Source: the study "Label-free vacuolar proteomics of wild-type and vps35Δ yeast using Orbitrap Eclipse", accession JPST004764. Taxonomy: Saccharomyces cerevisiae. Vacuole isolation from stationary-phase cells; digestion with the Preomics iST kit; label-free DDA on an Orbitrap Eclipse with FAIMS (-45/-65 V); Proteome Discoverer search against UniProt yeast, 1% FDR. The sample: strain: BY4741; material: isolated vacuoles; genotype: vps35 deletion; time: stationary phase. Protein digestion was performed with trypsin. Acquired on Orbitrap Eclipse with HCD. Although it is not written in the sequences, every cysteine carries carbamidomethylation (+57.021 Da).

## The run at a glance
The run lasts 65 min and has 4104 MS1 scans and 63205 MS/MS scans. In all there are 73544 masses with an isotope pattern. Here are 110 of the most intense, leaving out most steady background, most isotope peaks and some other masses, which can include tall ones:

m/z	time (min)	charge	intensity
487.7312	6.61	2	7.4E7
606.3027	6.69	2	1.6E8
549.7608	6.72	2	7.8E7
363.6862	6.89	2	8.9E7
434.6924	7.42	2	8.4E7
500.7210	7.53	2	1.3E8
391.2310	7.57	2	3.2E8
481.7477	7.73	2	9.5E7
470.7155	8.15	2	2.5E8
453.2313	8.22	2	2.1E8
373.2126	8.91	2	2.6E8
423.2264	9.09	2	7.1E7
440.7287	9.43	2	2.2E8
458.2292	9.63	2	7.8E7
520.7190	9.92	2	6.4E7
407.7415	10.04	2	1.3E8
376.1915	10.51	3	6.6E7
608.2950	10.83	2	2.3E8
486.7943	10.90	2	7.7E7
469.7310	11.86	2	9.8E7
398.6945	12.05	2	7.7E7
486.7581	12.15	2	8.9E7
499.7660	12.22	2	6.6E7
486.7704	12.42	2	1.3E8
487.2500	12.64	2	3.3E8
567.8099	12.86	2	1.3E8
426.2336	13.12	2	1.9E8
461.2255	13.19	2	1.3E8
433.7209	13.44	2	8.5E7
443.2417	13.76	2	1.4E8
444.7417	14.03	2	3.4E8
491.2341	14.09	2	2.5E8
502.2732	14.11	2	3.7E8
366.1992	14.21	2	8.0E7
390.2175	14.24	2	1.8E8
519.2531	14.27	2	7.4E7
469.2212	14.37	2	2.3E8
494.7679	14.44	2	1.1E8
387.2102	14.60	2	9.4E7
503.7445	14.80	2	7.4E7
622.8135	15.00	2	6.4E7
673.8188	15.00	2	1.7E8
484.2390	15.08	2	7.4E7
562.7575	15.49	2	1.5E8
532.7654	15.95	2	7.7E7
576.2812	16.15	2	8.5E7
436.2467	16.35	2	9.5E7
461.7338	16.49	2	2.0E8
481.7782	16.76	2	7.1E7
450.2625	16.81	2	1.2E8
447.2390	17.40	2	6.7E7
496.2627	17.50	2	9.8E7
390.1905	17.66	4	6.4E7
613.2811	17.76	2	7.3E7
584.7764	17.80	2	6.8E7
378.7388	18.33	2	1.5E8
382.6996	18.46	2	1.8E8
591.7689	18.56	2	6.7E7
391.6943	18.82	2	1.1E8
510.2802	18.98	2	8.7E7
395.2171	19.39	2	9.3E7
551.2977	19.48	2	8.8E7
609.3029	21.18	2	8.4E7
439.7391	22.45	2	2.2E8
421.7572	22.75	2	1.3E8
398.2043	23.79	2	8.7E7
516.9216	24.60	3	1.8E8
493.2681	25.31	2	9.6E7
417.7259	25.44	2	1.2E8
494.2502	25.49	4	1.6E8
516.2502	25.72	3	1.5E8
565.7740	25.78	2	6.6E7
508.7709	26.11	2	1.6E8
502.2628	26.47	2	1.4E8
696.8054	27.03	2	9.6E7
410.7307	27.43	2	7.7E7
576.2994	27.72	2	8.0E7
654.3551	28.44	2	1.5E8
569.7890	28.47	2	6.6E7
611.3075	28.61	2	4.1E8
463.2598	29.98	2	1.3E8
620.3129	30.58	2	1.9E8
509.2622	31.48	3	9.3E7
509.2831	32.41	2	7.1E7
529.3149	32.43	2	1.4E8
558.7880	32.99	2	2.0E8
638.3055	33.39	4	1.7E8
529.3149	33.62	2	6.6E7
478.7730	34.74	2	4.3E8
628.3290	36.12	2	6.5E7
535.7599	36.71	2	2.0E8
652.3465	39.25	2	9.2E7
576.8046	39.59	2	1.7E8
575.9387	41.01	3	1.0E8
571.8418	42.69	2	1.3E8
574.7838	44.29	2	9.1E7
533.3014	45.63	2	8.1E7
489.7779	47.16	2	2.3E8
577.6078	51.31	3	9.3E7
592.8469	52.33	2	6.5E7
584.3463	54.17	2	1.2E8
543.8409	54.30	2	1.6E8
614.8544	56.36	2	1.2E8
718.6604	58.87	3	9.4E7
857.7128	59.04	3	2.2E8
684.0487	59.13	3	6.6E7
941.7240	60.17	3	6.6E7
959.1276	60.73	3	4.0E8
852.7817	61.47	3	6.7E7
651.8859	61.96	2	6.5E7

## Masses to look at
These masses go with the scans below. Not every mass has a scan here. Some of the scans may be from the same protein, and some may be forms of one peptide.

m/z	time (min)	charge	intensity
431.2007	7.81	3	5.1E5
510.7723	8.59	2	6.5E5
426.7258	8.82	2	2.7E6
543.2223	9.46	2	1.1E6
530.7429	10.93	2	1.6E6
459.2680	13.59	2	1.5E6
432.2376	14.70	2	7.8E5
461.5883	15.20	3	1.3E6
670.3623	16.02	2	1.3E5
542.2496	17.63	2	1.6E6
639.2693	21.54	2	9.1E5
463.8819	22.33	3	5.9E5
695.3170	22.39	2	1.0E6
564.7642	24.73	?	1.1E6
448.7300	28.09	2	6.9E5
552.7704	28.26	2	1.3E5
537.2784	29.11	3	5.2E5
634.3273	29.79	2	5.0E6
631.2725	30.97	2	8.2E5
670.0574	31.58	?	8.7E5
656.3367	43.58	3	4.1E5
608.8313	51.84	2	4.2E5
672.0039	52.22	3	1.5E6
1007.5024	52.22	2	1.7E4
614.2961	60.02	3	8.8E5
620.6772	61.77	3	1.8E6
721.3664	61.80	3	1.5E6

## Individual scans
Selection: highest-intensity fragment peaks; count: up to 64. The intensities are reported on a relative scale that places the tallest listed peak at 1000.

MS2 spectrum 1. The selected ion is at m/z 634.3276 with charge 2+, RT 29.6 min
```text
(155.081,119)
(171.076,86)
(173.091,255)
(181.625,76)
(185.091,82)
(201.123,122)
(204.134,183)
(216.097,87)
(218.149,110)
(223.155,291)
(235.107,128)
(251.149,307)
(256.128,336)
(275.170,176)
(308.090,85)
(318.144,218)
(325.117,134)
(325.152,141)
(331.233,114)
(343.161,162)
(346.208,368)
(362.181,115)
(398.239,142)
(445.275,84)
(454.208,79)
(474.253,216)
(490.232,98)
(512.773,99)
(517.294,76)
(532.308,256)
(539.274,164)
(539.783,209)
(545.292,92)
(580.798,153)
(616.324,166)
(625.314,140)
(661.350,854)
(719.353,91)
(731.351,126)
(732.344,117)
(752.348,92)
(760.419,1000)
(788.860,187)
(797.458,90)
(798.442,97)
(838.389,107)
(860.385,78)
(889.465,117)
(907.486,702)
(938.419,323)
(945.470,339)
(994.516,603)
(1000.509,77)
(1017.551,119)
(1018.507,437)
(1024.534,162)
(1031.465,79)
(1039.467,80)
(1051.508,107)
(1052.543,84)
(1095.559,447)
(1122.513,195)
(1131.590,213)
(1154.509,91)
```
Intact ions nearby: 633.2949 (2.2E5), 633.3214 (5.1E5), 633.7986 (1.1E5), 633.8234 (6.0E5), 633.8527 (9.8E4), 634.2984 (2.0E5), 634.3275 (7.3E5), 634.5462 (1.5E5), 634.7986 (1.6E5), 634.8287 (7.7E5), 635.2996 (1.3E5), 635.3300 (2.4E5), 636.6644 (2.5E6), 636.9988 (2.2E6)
Fragment assignments:
204.134  y2
275.170  y3
346.208  y4
445.275  y5
532.308  y6
661.350  y7
760.419  y8
907.486  y9
994.516  y10
1095.559  y11
173.091  b2
155.081  b2-18
256.128  b3-18
343.161  b4-18
490.232  b5-18
235.107  int. SF
Proposed sequence: ATTSFVESVAAGK
Posterior probability: 99%
Alternative assignments: none found
Protein: Protein SEY1 (SEY1, Q99287)

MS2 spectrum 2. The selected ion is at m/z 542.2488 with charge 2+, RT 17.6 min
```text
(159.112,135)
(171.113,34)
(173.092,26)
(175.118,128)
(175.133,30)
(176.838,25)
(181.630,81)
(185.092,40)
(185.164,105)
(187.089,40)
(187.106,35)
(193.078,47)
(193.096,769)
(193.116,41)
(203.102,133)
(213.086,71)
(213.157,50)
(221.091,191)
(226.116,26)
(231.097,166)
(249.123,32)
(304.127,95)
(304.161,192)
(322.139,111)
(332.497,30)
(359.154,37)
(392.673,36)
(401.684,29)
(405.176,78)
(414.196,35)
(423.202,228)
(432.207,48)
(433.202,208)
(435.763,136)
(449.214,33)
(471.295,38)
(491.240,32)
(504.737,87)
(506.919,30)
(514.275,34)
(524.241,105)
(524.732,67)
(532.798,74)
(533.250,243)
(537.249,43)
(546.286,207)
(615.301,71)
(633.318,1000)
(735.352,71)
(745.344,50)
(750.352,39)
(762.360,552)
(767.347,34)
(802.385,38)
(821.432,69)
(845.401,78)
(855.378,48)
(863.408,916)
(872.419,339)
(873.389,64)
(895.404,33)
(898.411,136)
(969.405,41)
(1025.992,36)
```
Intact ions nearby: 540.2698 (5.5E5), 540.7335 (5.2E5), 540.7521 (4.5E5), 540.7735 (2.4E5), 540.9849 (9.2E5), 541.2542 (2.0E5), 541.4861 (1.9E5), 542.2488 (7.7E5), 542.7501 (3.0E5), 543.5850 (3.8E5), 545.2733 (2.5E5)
Fragment assignments:
175.118  y1
304.161  y2
433.202  y3
546.286  y4
633.318  y5
762.360  y6
863.408  y7
432.207  y7^2
221.091  b2
322.139  b3
615.301  y5-18
845.401  y7-18
423.202  y7-18^2
504.737  y8-18^2
304.127  b3-18
193.096  a2
203.102  int. TE-28
213.086  int. TE-18
231.097  int. TE
Proposed sequence: GYTESLEER
Posterior probability: 99%
Alternative assignments: none found
Protein: Regulatory protein CAT8 (CAT8, P39113)

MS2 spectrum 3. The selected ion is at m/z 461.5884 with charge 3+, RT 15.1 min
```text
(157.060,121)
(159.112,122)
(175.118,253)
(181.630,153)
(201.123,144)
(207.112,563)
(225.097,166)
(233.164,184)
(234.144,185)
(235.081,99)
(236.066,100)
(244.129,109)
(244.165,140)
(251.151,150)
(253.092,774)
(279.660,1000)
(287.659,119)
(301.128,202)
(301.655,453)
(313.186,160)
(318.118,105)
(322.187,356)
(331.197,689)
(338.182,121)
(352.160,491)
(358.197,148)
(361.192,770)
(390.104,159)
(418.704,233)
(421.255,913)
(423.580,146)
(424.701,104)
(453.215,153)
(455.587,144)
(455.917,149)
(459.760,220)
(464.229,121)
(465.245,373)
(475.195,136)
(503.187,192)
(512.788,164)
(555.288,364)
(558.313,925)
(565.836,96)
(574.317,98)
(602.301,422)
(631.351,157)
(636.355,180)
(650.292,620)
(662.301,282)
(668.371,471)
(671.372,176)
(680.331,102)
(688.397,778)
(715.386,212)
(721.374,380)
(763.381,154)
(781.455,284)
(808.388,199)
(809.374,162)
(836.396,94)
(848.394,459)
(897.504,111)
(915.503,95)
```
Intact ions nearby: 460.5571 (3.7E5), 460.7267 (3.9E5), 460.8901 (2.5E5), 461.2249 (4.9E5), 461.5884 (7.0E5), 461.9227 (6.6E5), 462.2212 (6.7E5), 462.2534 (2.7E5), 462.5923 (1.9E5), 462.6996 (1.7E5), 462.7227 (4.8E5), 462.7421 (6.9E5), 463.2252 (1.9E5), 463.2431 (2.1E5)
Fragment assignments:
234.144  y2
331.197  y3
555.288  y5
668.371  y6
781.455  y7
459.760  y8^2
565.836  y10^2
253.092  b2
352.160  b3
465.245  b4
602.301  b5
301.655  b5^2
715.386  b6
358.197  b6^2
915.503  b8
313.186  y3-18
235.081  b2-18
225.097  a2
455.587  parent-18^3
455.917  parent-17^3
338.182  int. LSH
Proposed sequence: DHVIHLLSHPSK
Posterior probability: 99%
Alternative assignments: none found
Protein: Protein SEY1 (SEY1, Q99287)
Further peaks fit a co-eluting peptide: SDYHVFR, charge 2, m/z 462.22; its peaks: y1 175.118, y2 322.187, y3 421.255, b4 503.187, y4 558.313, y5 721.374

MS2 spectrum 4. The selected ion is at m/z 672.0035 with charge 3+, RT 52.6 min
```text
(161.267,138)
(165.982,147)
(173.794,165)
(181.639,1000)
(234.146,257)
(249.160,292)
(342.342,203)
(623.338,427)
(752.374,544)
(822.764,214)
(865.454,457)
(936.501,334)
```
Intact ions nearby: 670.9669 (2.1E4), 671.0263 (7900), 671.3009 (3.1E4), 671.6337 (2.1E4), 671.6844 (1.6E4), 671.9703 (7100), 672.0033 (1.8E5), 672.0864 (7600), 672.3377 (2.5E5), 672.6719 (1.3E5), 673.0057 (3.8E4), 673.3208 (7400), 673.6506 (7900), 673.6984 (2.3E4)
Fragment assignments:
234.146  y2
623.338  y5
752.374  y6
865.454  y7
936.501  y8
Proposed sequence: FKTEEISNEALEEFISK
Posterior probability: 90%
Alternative assignments: none found
Protein: Protein SEY1 (SEY1, Q99287)

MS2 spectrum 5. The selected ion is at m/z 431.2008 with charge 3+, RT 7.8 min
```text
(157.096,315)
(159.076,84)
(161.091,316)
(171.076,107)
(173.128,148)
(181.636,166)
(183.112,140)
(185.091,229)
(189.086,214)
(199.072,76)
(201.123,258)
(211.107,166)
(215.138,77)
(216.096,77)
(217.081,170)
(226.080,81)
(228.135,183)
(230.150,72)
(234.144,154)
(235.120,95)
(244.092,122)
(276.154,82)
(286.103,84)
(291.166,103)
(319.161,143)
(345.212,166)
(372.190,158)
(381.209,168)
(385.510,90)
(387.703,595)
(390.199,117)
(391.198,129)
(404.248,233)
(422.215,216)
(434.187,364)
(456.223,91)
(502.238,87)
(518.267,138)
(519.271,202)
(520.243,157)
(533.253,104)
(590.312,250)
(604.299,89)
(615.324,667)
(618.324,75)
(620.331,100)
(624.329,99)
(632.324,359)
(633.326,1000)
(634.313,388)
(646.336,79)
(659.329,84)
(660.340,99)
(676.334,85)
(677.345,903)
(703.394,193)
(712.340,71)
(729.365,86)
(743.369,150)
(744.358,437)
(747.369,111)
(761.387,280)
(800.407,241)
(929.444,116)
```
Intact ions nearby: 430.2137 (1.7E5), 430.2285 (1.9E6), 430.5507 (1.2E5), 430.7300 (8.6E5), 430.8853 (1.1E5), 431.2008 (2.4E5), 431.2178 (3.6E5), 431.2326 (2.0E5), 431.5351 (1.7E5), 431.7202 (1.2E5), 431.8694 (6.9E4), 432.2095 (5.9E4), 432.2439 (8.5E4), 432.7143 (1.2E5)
Fragment assignments:
234.144  y2
381.209  y3
518.267  y4
615.324  y5
729.365  y6
800.407  y7
929.444  y8
189.086  b2
712.340  y6-17
456.223  y8-18^2
171.076  b2-18
161.091  a2
Proposed sequence: TSSSEANPHFSK
Posterior probability: 99%
Alternative assignments: none found
Protein: Regulatory protein CAT8 (CAT8, P39113)
Further peaks fit a co-eluting peptide: SPSADIGSK, charge 2, m/z 431.22; its peaks: b2 185.091, y3 291.166, y4 404.248, y6 590.312, y7 677.345

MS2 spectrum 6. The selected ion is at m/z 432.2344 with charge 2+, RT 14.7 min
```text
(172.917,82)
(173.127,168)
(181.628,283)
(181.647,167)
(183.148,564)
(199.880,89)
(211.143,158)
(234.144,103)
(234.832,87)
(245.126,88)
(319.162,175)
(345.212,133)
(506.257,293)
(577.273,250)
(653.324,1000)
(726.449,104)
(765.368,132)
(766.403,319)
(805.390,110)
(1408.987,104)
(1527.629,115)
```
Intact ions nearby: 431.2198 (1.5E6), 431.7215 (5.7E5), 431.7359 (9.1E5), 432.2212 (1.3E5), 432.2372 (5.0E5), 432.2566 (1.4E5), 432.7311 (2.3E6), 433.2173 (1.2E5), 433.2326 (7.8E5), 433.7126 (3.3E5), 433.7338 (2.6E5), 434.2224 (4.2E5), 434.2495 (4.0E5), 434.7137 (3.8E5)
Fragment assignments:
234.144  y2
506.257  y5
653.324  y6
766.403  y7
211.143  b2
183.148  a2
Proposed sequence: PLFGSQSK
Posterior probability: 99%
Alternative assignments: none found
Protein: Regulatory protein CAT8 (CAT8, P39113)

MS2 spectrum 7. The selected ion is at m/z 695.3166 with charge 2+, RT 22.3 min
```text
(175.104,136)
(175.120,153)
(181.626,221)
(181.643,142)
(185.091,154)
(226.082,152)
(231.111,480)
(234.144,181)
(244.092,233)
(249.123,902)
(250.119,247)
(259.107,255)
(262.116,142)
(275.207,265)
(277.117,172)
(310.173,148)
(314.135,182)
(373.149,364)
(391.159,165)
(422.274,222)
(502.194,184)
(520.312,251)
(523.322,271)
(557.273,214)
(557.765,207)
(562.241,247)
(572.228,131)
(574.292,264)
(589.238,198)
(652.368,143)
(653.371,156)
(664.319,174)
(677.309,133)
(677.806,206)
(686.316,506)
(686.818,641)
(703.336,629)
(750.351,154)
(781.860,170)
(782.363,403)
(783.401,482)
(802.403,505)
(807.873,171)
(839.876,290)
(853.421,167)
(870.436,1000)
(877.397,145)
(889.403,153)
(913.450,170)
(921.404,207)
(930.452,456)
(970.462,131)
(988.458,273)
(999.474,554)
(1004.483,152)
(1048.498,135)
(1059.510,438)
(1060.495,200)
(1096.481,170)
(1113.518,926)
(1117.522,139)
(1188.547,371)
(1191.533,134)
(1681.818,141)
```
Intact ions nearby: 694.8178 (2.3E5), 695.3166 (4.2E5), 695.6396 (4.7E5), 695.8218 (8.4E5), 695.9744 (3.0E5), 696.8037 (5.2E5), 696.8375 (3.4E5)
Fragment assignments:
275.207  y2
422.274  y3
523.322  y4
652.368  y5
783.401  y6
870.436  y7
999.474  y8
1113.518  y9
277.117  b2
391.159  b3
853.421  y7-17
1096.481  y9-17
259.107  b2-18
373.149  b3-18
502.194  b4-18
249.123  a2
686.316  parent-18^2
226.082  int. NE-18
244.092  int. NE
262.116  int. FN
686.818  parent-18^2 isotope
Proposed sequence: EFNESMETFKK
Posterior probability: 99%
Alternative assignments: none found
Protein: Protein SEY1 (SEY1, Q99287)

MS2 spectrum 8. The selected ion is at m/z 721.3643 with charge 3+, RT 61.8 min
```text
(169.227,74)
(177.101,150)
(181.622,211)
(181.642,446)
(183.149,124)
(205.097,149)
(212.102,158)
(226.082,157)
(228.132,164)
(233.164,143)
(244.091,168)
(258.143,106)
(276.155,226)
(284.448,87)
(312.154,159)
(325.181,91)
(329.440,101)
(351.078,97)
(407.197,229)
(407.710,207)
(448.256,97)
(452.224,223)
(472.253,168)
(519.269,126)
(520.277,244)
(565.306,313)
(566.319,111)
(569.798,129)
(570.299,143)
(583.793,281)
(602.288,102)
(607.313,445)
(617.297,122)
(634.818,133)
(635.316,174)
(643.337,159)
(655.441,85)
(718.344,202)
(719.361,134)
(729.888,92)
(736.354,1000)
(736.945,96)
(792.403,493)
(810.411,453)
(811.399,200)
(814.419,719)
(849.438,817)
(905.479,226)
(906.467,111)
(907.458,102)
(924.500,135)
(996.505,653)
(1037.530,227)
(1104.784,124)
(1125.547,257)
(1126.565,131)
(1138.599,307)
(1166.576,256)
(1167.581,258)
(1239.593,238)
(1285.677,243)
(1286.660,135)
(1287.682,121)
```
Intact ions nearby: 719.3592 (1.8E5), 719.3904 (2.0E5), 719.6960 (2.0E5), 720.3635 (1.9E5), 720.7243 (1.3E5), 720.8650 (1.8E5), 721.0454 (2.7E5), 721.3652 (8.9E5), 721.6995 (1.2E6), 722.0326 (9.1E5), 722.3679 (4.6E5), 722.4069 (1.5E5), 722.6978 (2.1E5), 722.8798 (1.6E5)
Fragment assignments:
276.155  y2
407.197  y3
520.277  y4
607.313  y5
736.354  y6
849.438  y7
996.505  y8
1125.547  y9
1239.593  y10
228.132  b2
452.224  b4
565.306  b5
810.411  b8
1037.530  b10
519.269  b10^2
1166.576  b11
583.793  b11^2
258.143  y2-18
718.344  y6-18
635.316  b6-17
792.403  b8-18
905.479  b9-18
906.467  b9-17
226.082  int. NE-18
244.091  int. NE
1167.581  b11 isotope
Proposed sequence: LNSHISGTINEFLESLMEK
Posterior probability: 99%
Alternative assignments: none found
Protein: Protein SEY1 (SEY1, Q99287)

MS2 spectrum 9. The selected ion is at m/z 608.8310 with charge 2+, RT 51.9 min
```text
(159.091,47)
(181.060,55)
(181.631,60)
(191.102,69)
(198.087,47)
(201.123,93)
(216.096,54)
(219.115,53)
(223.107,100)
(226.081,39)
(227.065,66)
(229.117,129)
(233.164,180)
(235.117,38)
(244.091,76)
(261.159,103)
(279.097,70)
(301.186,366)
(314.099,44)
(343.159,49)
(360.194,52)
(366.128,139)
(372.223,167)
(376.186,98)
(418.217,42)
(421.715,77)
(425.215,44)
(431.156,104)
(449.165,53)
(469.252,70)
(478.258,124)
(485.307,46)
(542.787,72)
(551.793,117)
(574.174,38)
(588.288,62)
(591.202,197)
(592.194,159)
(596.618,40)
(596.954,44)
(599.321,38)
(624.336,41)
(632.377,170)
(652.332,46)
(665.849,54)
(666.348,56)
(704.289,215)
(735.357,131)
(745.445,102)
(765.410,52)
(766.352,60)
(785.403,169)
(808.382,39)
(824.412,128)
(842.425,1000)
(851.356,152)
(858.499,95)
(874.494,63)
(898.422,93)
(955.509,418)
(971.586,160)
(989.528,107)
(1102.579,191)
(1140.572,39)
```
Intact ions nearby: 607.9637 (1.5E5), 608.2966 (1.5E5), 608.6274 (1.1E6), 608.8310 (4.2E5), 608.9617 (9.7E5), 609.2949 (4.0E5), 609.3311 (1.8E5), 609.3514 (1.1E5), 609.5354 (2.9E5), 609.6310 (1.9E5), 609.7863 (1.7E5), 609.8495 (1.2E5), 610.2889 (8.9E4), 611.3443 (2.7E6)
Fragment assignments: none made
Proposed sequence: none found

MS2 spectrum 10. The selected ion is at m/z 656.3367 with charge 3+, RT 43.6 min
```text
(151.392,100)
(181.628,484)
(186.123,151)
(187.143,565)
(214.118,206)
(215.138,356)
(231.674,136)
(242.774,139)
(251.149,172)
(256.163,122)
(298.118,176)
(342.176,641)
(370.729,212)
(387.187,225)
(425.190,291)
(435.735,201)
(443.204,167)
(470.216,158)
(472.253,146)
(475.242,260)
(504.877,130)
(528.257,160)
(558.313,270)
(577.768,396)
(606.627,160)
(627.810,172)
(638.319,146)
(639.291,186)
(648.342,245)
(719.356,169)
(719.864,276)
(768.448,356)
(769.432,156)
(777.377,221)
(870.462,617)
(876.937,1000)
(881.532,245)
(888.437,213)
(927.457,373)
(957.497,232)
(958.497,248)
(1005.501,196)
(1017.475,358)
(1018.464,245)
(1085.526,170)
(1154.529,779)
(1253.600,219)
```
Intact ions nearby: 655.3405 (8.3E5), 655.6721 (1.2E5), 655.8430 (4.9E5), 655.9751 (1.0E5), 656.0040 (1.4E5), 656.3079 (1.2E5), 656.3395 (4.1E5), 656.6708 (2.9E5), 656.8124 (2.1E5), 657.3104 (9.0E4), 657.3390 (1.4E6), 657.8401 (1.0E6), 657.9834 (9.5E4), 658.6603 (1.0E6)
Fragment assignments:
475.242  y3
888.437  y7
1017.475  y8
1154.529  y9
577.768  y9^2
1253.600  y10
719.356  y12^2
876.937  y15^2
927.457  y16^2
215.138  b2
187.143  a2
387.187  int. SEVA
Proposed sequence: ITSEVALVHENALDNWR
Posterior probability: 99%
Alternative assignments: none found
Protein: Regulatory protein CAT8 (CAT8, P39113)
Further peaks fit a co-eluting peptide: HLHGLPILQSPSLTPAER, charge 3, m/z 656.03; its peaks: b2 251.149, y4 472.253, b5 558.313, b7 768.448, y8 870.462, b8 881.532, y9 957.497

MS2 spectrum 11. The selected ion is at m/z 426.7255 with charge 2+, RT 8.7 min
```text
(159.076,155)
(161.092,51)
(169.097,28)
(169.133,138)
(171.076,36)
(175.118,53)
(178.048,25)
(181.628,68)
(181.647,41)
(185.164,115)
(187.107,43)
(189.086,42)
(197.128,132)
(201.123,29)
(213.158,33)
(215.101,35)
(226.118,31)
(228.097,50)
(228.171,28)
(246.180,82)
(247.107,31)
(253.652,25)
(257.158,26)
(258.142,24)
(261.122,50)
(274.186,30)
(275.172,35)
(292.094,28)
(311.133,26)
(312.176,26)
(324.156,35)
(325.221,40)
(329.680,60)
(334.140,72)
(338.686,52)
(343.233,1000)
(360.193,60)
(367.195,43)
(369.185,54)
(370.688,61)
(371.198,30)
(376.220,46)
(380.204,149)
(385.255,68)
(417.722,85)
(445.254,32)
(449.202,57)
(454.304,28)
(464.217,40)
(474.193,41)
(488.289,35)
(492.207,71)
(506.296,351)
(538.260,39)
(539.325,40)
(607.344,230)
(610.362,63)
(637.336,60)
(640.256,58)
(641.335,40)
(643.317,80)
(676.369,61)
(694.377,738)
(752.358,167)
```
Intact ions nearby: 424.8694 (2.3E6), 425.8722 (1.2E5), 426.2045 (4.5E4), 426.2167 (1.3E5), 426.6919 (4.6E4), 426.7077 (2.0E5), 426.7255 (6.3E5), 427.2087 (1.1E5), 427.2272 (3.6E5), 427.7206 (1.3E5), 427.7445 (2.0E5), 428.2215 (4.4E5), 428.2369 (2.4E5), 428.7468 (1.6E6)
Fragment assignments:
246.180  y2
343.233  y3
506.296  y4
253.652  y4^2
607.344  y5
694.377  y6
159.076  b2
228.171  y2-18
325.221  y3-18
488.289  y4-18
676.369  y6-18
338.686  y6-18^2
228.097  b3-18
492.207  b5-18
417.722  parent-18^2
161.092  int. TS-28
169.133  int. PV-28
171.076  int. TS-18
189.086  int. TS
197.128  int. PV
261.122  int. YP
360.193  int. YPV
449.202  int. STYP
Proposed sequence: GTSTYPVK
Posterior probability: 99%
Alternative assignments: none found
Protein: Adenosine kinase (ADO1, P47143)

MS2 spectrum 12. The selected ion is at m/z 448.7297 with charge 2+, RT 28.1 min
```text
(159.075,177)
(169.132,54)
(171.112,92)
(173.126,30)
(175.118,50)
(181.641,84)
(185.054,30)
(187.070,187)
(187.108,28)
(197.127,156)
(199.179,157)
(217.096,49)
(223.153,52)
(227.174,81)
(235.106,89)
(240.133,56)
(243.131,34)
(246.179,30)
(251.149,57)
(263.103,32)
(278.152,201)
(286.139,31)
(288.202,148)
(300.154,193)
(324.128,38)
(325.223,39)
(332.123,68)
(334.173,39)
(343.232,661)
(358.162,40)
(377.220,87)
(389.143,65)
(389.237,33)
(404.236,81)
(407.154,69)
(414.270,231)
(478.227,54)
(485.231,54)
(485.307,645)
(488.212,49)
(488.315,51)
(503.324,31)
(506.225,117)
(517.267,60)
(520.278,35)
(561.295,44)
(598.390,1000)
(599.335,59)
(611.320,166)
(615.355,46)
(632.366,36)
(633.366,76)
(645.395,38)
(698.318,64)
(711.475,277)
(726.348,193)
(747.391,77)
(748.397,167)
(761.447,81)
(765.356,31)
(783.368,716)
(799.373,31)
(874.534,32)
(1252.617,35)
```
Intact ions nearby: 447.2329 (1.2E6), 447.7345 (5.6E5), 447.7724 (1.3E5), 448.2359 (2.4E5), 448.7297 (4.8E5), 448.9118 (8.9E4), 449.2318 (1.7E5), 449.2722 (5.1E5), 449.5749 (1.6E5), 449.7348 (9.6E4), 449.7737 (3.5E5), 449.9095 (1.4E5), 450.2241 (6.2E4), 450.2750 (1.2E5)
Fragment assignments:
278.152  y2
377.220  y3
611.320  y5
726.348  y6
783.368  y7
171.112  b2
286.139  b3
765.356  y7-18
Proposed sequence: LGDSFVMK
Posterior probability: 99%
Alternative assignments: none found
Protein: Protein SEY1 (SEY1, Q99287)
Further peaks fit a co-eluting peptide: DAIIAAPVK, charge 2, m/z 449.27; its peaks: b2 187.070, y2 246.179, b3 300.154, y3 343.232, y4 414.270, y5 485.307, y6 598.390, y7 711.475

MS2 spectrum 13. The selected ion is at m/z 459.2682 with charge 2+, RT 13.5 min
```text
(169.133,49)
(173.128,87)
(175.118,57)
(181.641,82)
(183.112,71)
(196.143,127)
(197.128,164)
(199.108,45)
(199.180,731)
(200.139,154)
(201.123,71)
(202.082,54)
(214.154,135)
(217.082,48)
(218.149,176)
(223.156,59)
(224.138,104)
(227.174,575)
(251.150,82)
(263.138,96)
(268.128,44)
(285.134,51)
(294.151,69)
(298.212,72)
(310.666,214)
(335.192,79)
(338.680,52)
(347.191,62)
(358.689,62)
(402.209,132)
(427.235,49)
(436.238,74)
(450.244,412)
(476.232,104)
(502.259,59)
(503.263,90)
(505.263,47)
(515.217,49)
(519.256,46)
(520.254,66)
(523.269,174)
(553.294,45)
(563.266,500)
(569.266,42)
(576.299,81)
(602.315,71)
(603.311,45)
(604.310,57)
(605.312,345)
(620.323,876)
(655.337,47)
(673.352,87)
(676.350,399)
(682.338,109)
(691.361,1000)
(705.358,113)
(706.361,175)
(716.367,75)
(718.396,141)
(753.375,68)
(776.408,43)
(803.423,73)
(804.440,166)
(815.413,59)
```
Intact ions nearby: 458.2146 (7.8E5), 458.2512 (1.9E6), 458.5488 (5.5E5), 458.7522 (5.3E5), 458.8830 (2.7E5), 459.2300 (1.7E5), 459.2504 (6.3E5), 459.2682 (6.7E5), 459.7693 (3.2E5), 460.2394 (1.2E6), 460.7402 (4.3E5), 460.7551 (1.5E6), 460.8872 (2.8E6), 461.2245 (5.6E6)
Fragment assignments:
335.192  y3
436.238  y4
523.269  y5
620.323  y6
310.666  y6^2
691.361  y7
804.440  y8
227.174  b2
298.212  b3
505.263  y5-18
602.315  y6-18
673.352  y7-18
199.180  a2
Proposed sequence: LLAPSTSTK
Posterior probability: 99%
Alternative assignments: none found
Protein: Regulatory protein CAT8 (CAT8, P39113)

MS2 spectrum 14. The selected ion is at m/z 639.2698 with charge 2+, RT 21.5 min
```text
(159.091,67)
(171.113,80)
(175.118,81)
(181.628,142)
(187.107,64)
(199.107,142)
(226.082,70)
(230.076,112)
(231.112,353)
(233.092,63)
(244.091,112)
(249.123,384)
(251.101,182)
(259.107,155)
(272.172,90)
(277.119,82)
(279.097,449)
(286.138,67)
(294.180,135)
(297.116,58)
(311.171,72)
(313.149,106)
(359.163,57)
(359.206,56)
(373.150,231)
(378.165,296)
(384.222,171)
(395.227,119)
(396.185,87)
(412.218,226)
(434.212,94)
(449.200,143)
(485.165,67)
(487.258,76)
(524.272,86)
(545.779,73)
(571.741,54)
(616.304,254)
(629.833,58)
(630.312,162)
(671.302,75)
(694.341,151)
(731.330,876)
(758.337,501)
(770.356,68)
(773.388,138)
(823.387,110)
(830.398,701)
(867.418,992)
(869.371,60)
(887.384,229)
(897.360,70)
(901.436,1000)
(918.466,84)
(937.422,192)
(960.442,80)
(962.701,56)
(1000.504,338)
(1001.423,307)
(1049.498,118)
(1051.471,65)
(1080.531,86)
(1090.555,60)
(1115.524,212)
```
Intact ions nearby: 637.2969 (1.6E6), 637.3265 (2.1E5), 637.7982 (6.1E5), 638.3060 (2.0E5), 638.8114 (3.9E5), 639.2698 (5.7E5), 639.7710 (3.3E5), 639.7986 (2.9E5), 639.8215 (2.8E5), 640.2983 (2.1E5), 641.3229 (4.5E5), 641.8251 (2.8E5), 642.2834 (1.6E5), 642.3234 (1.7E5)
Compared with scan 7, the neutral mass is about 112.09 Da lighter. The peaks in common include that scan's b2. Shifted by that mass: scan 7's y6 to 671.302 (y5 here), y7 to 758.337 (y6 here), y8 to 887.384 (y7 here), y9 to 1001.423 (y8 here).
Fragment assignments:
294.180  y2
395.227  y3
524.272  y4
671.302  y5
758.337  y6
887.384  y7
1001.423  y8
277.119  b2
694.341  y6-64
823.387  y7-64
869.371  y7-18
937.422  y8-64
259.107  b2-18
373.150  b3-18
249.123  a2
Proposed sequence: EFNESM(ox)ETFK
Posterior probability: 99%
Alternative assignments: none found
Protein: Protein SEY1 (SEY1, Q99287)

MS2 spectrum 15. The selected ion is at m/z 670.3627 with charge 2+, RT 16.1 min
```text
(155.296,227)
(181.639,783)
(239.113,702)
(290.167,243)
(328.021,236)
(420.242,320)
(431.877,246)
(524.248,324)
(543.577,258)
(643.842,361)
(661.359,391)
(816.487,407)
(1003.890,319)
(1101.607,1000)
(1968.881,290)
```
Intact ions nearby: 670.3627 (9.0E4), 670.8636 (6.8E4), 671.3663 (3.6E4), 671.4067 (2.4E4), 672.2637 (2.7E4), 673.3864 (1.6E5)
Fragment assignments:
420.242  y4
816.487  y8
1101.607  y11
239.113  b2
524.248  b5
661.359  parent-18^2
Proposed sequence: THGVEPTVVVSSK
Posterior probability: 85%
Alternative assignments: none found
Protein: Adenosine kinase (ADO1, P47143)

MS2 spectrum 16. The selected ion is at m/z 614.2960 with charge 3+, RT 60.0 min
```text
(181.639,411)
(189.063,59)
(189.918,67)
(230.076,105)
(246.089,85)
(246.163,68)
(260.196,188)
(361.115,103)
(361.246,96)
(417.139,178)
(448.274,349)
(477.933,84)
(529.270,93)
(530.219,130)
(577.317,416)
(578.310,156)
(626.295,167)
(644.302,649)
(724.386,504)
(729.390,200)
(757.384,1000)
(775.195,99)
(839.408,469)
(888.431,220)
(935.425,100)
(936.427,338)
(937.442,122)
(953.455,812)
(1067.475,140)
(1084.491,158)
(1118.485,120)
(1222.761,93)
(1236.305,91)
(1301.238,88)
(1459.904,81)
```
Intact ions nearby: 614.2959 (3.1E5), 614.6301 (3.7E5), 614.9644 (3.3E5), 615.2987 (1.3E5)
Fragment assignments:
260.196  y2
361.246  y3
448.274  y4
577.317  y5
724.386  y6
839.408  y7
953.455  y8
1084.491  y9
529.270  b4
644.302  b5
757.384  b6
888.431  b7
936.427  y8-17
1067.475  y9-17
626.295  b5-18
729.390  a6
230.076  int. ND
246.089  int. MN
361.115  int. MND
417.139  int. WDD
530.219  int. WDDI
Proposed sequence: KVWDDIMNDFESTIK
Posterior probability: 99%
Alternative assignments: none found
Protein: Protein SEY1 (SEY1, Q99287)

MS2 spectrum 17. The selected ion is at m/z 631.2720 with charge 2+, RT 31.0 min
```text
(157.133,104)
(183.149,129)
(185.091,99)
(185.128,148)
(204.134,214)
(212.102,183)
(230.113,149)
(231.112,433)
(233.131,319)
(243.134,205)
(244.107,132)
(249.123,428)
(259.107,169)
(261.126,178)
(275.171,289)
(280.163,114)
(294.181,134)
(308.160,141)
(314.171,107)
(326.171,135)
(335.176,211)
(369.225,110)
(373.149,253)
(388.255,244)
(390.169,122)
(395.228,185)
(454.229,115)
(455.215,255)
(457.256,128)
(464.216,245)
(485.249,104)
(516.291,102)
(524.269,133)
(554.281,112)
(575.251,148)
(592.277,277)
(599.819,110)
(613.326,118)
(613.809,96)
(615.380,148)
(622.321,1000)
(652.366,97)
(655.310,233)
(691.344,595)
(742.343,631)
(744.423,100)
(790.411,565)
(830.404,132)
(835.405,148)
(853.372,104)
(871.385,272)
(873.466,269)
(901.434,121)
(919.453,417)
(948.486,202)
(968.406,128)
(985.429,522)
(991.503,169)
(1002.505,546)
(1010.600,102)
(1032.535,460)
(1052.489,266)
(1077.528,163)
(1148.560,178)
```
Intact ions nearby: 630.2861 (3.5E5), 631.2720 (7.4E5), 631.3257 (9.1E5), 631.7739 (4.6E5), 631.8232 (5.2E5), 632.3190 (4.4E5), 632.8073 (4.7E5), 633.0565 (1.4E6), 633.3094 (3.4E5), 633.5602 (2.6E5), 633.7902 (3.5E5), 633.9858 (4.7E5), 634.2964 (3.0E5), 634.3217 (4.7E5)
Against scan 14, this peptide measures about 16.00 Da lighter. Shared peaks include that scan's y2, y3 and y4. Moved by the same mass: that scan's y5 to 655.310, y6 to 742.343, y7 to 871.385, y8 to 985.429.
Fragment assignments:
294.181  y2
395.228  y3
524.269  y4
655.310  y5
742.343  y6
871.385  y7
985.429  y8
853.372  y7-18
968.406  y8-17
259.107  b2-18
373.149  b3-18
249.123  a2
Proposed sequence: EFNESMETFK
Posterior probability: 99%
Alternative assignments: none found
Protein: Protein SEY1 (SEY1, Q99287)
Further peaks fit a co-eluting peptide: IAELEEEISTK, charge 2, m/z 631.33; its peaks: b2 185.128, b3 314.171, y7 835.405, y8 948.486, y9 1077.528, y10 1148.560

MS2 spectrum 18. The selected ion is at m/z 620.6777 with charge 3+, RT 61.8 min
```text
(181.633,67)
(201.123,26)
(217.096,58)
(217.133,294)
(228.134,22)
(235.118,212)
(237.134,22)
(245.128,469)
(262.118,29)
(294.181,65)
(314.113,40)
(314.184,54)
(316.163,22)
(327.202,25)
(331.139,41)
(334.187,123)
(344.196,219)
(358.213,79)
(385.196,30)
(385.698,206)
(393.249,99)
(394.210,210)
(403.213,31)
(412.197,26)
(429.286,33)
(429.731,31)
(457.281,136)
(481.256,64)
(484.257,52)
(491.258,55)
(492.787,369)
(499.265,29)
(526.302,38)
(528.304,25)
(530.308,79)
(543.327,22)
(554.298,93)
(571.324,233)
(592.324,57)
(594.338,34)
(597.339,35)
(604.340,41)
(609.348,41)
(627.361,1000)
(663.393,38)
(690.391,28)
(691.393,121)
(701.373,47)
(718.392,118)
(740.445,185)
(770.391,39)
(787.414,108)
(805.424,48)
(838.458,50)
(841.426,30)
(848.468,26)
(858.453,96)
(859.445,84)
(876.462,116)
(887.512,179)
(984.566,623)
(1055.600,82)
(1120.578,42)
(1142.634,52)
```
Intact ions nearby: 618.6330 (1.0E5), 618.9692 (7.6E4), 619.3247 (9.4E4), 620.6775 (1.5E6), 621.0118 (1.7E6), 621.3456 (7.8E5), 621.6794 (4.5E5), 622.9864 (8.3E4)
Fragment assignments:
294.181  y2
393.249  y3
530.308  y4
627.361  y5
314.184  y5^2
740.445  y6
887.512  y7
984.566  y8
492.787  y8^2
1055.600  y9
528.304  y9^2
1142.634  y10
245.128  b2
344.196  b3
457.281  b4
571.324  b5
718.392  b6
805.424  b7
876.462  b8
1120.578  b10
554.298  b5-17
787.414  b7-18
858.453  b8-18
217.133  a2
429.286  a4
543.327  a5
848.468  a8
228.134  int. LN
235.118  int. PH
237.134  int. HV
262.118  int. NF
316.163  int. APF
327.202  int. VLN
334.187  int. PHV
358.213  int. PFI
481.256  int. PHVF
592.324  int. PFIPH
691.393  int. PFIPHV
Proposed sequence: PFVLNFSAPFIPHVFK
Posterior probability: 99%
Alternative assignments: none found
Protein: Adenosine kinase (ADO1, P47143)

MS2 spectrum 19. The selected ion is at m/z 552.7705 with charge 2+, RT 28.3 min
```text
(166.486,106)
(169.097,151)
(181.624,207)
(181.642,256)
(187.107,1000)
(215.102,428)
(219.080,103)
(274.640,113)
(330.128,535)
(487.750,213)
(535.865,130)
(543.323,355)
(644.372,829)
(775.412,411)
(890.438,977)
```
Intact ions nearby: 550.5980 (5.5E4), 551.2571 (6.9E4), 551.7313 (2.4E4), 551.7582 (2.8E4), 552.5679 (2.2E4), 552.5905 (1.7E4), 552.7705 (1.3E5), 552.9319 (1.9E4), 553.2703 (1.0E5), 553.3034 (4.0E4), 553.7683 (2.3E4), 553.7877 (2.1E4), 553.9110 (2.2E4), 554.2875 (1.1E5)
Fragment assignments:
543.323  y5
644.372  y6
775.412  y7
890.438  y8
215.102  b2
330.128  b3
187.107  a2
169.097  int. PA
Proposed sequence: DVDMTSPAIR
Posterior probability: 90%
Alternative assignments: none found
Protein: Regulatory protein CAT8 (CAT8, P39113)

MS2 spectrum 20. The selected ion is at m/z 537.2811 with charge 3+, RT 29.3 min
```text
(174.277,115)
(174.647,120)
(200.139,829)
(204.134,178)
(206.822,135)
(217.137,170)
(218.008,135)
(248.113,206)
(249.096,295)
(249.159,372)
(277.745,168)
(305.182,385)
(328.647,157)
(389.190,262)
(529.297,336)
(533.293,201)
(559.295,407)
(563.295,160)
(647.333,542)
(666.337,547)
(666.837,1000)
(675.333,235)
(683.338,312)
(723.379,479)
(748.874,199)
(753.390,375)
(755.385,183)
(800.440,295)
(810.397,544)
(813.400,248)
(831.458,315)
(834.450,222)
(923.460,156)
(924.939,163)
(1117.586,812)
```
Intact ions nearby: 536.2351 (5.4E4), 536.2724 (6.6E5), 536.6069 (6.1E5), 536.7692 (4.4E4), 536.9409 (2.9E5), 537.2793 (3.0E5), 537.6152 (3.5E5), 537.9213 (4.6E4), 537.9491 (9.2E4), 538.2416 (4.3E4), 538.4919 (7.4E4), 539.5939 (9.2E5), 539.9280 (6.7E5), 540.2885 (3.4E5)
Fragment assignments:
204.134  y2
305.182  y3
533.293  y5
647.333  y6
810.397  y7
1117.586  y10
559.295  y10^2
800.440  b7
683.338  y12-17^2
200.139  a2
Proposed sequence: NLQHPPIYNLDTGK
Posterior probability: 90%
Alternative assignments: none found
Protein: Probable phosphoglycerate mutase PMU1 (PMU1, P36069)

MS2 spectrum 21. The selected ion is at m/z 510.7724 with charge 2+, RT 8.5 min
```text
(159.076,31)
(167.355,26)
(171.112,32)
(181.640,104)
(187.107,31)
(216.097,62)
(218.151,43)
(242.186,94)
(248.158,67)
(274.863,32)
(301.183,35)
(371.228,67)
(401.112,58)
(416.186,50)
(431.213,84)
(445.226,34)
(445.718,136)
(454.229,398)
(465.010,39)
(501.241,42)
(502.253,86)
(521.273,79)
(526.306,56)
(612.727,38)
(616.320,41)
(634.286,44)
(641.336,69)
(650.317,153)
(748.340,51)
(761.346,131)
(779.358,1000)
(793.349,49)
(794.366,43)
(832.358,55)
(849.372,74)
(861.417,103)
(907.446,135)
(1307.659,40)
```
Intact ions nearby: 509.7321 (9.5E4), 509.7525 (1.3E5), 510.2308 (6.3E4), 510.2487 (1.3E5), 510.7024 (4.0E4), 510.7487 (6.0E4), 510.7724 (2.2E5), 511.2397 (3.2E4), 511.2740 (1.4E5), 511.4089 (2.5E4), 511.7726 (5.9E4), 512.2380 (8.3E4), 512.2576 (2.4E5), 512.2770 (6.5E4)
Fragment assignments:
248.158  y2
521.273  y4
650.317  y5
779.358  y6
907.446  y7
454.229  y7^2
242.186  b2
371.228  b3
761.346  y6-18
445.226  y7-18^2
445.718  y7-17^2
502.253  parent-17^2
Proposed sequence: LKEECLTK
Posterior probability: 99%
Alternative assignments: none found
Protein: Protein SEY1 (SEY1, Q99287)

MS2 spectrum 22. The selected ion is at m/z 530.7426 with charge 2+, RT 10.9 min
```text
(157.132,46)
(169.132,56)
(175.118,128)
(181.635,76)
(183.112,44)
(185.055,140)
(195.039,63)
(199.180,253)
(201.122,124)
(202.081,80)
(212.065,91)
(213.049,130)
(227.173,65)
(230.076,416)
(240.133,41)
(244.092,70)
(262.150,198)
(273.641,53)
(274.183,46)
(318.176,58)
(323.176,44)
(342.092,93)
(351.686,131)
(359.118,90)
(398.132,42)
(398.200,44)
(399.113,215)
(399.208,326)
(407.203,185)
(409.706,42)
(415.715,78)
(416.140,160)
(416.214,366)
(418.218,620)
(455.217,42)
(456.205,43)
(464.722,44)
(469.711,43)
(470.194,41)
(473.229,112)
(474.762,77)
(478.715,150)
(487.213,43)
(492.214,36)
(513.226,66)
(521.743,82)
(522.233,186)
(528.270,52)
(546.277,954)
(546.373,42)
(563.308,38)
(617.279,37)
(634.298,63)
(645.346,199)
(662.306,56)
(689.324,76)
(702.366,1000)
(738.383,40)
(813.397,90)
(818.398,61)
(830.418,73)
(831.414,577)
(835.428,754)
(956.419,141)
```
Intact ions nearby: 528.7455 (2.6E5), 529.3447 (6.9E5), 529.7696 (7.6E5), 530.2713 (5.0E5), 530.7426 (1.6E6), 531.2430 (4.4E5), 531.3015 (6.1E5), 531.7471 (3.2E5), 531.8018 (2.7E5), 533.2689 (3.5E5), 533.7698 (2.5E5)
Fragment assignments:
175.118  y1
262.150  y2
399.208  y3
546.277  y4
273.641  y4^2
645.346  y5
323.176  y5^2
702.366  y6
351.686  y6^2
831.414  y7
473.229  y8^2
230.076  b2
359.118  b3
416.140  b4
528.270  y4-18
813.397  y7-18
407.203  y7-18^2
212.065  b2-18
213.049  b2-17
342.092  b3-17
398.132  b4-18
399.113  b4-17
202.081  a2
521.743  parent-18^2
522.233  parent-17^2
244.092  int. NE
Proposed sequence: DNEGVFHSR
Posterior probability: 99%
Alternative assignments: none found
Protein: Protein SEY1 (SEY1, Q99287)

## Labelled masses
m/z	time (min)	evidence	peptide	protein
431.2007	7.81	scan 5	TSSSEANPHFSK	CAT8
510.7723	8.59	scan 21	LKEECLTK	SEY1
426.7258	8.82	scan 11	GTSTYPVK	ADO1
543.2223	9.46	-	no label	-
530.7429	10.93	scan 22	DNEGVFHSR	SEY1
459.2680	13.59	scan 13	LLAPSTSTK	CAT8
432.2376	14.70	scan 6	PLFGSQSK	CAT8
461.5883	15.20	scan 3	DHVIHLLSHPSK	SEY1
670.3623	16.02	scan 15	THGVEPTVVVSSK	ADO1
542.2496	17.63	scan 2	GYTESLEER	CAT8
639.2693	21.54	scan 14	EFNESM(ox)ETFK	SEY1
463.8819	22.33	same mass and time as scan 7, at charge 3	EFNESMETFKK	SEY1
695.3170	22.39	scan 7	EFNESMETFKK	SEY1
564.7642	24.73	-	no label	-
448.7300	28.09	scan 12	LGDSFVMK	SEY1
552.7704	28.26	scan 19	DVDMTSPAIR	CAT8
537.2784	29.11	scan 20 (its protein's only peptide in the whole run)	NLQHPPIYNLDTGK	PMU1 (rests on one peptide)
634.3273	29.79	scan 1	ATTSFVESVAAGK	SEY1
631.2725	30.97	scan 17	EFNESMETFK	SEY1
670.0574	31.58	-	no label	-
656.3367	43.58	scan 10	ITSEVALVHENALDNWR	CAT8
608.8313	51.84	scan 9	no label	-
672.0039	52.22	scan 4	FKTEEISNEALEEFISK	SEY1
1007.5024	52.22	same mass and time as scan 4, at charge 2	FKTEEISNEALEEFISK	SEY1
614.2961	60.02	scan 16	KVWDDIMNDFESTIK	SEY1
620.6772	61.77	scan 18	PFVLNFSAPFIPHVFK	ADO1
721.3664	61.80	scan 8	LNSHISGTINEFLESLMEK	SEY1

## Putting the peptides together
- Scans 1, 3, 4, 7, 8, 12, 14, 16, 17, 21 and 22: 10 peptides of Protein SEY1 (SEY1, Q99287). These scans cover residues 245-252, 301-317, 339-346, 370-388, 403-415, 421-431, 478-504 and 634-642 of its 776 residues.
- Scans 2, 5, 6, 10, 13 and 19: 6 peptides of Regulatory protein CAT8 (CAT8, P39113). These scans cover residues 33-44, 111-119, 325-333, 676-692, 791-800 and 937-944 of its 1433 residues.
- Scans 11, 15 and 18: 3 peptides of Adenosine kinase (ADO1, P47143). These scans cover residues 187-202 and 258-278 of its 340 residues.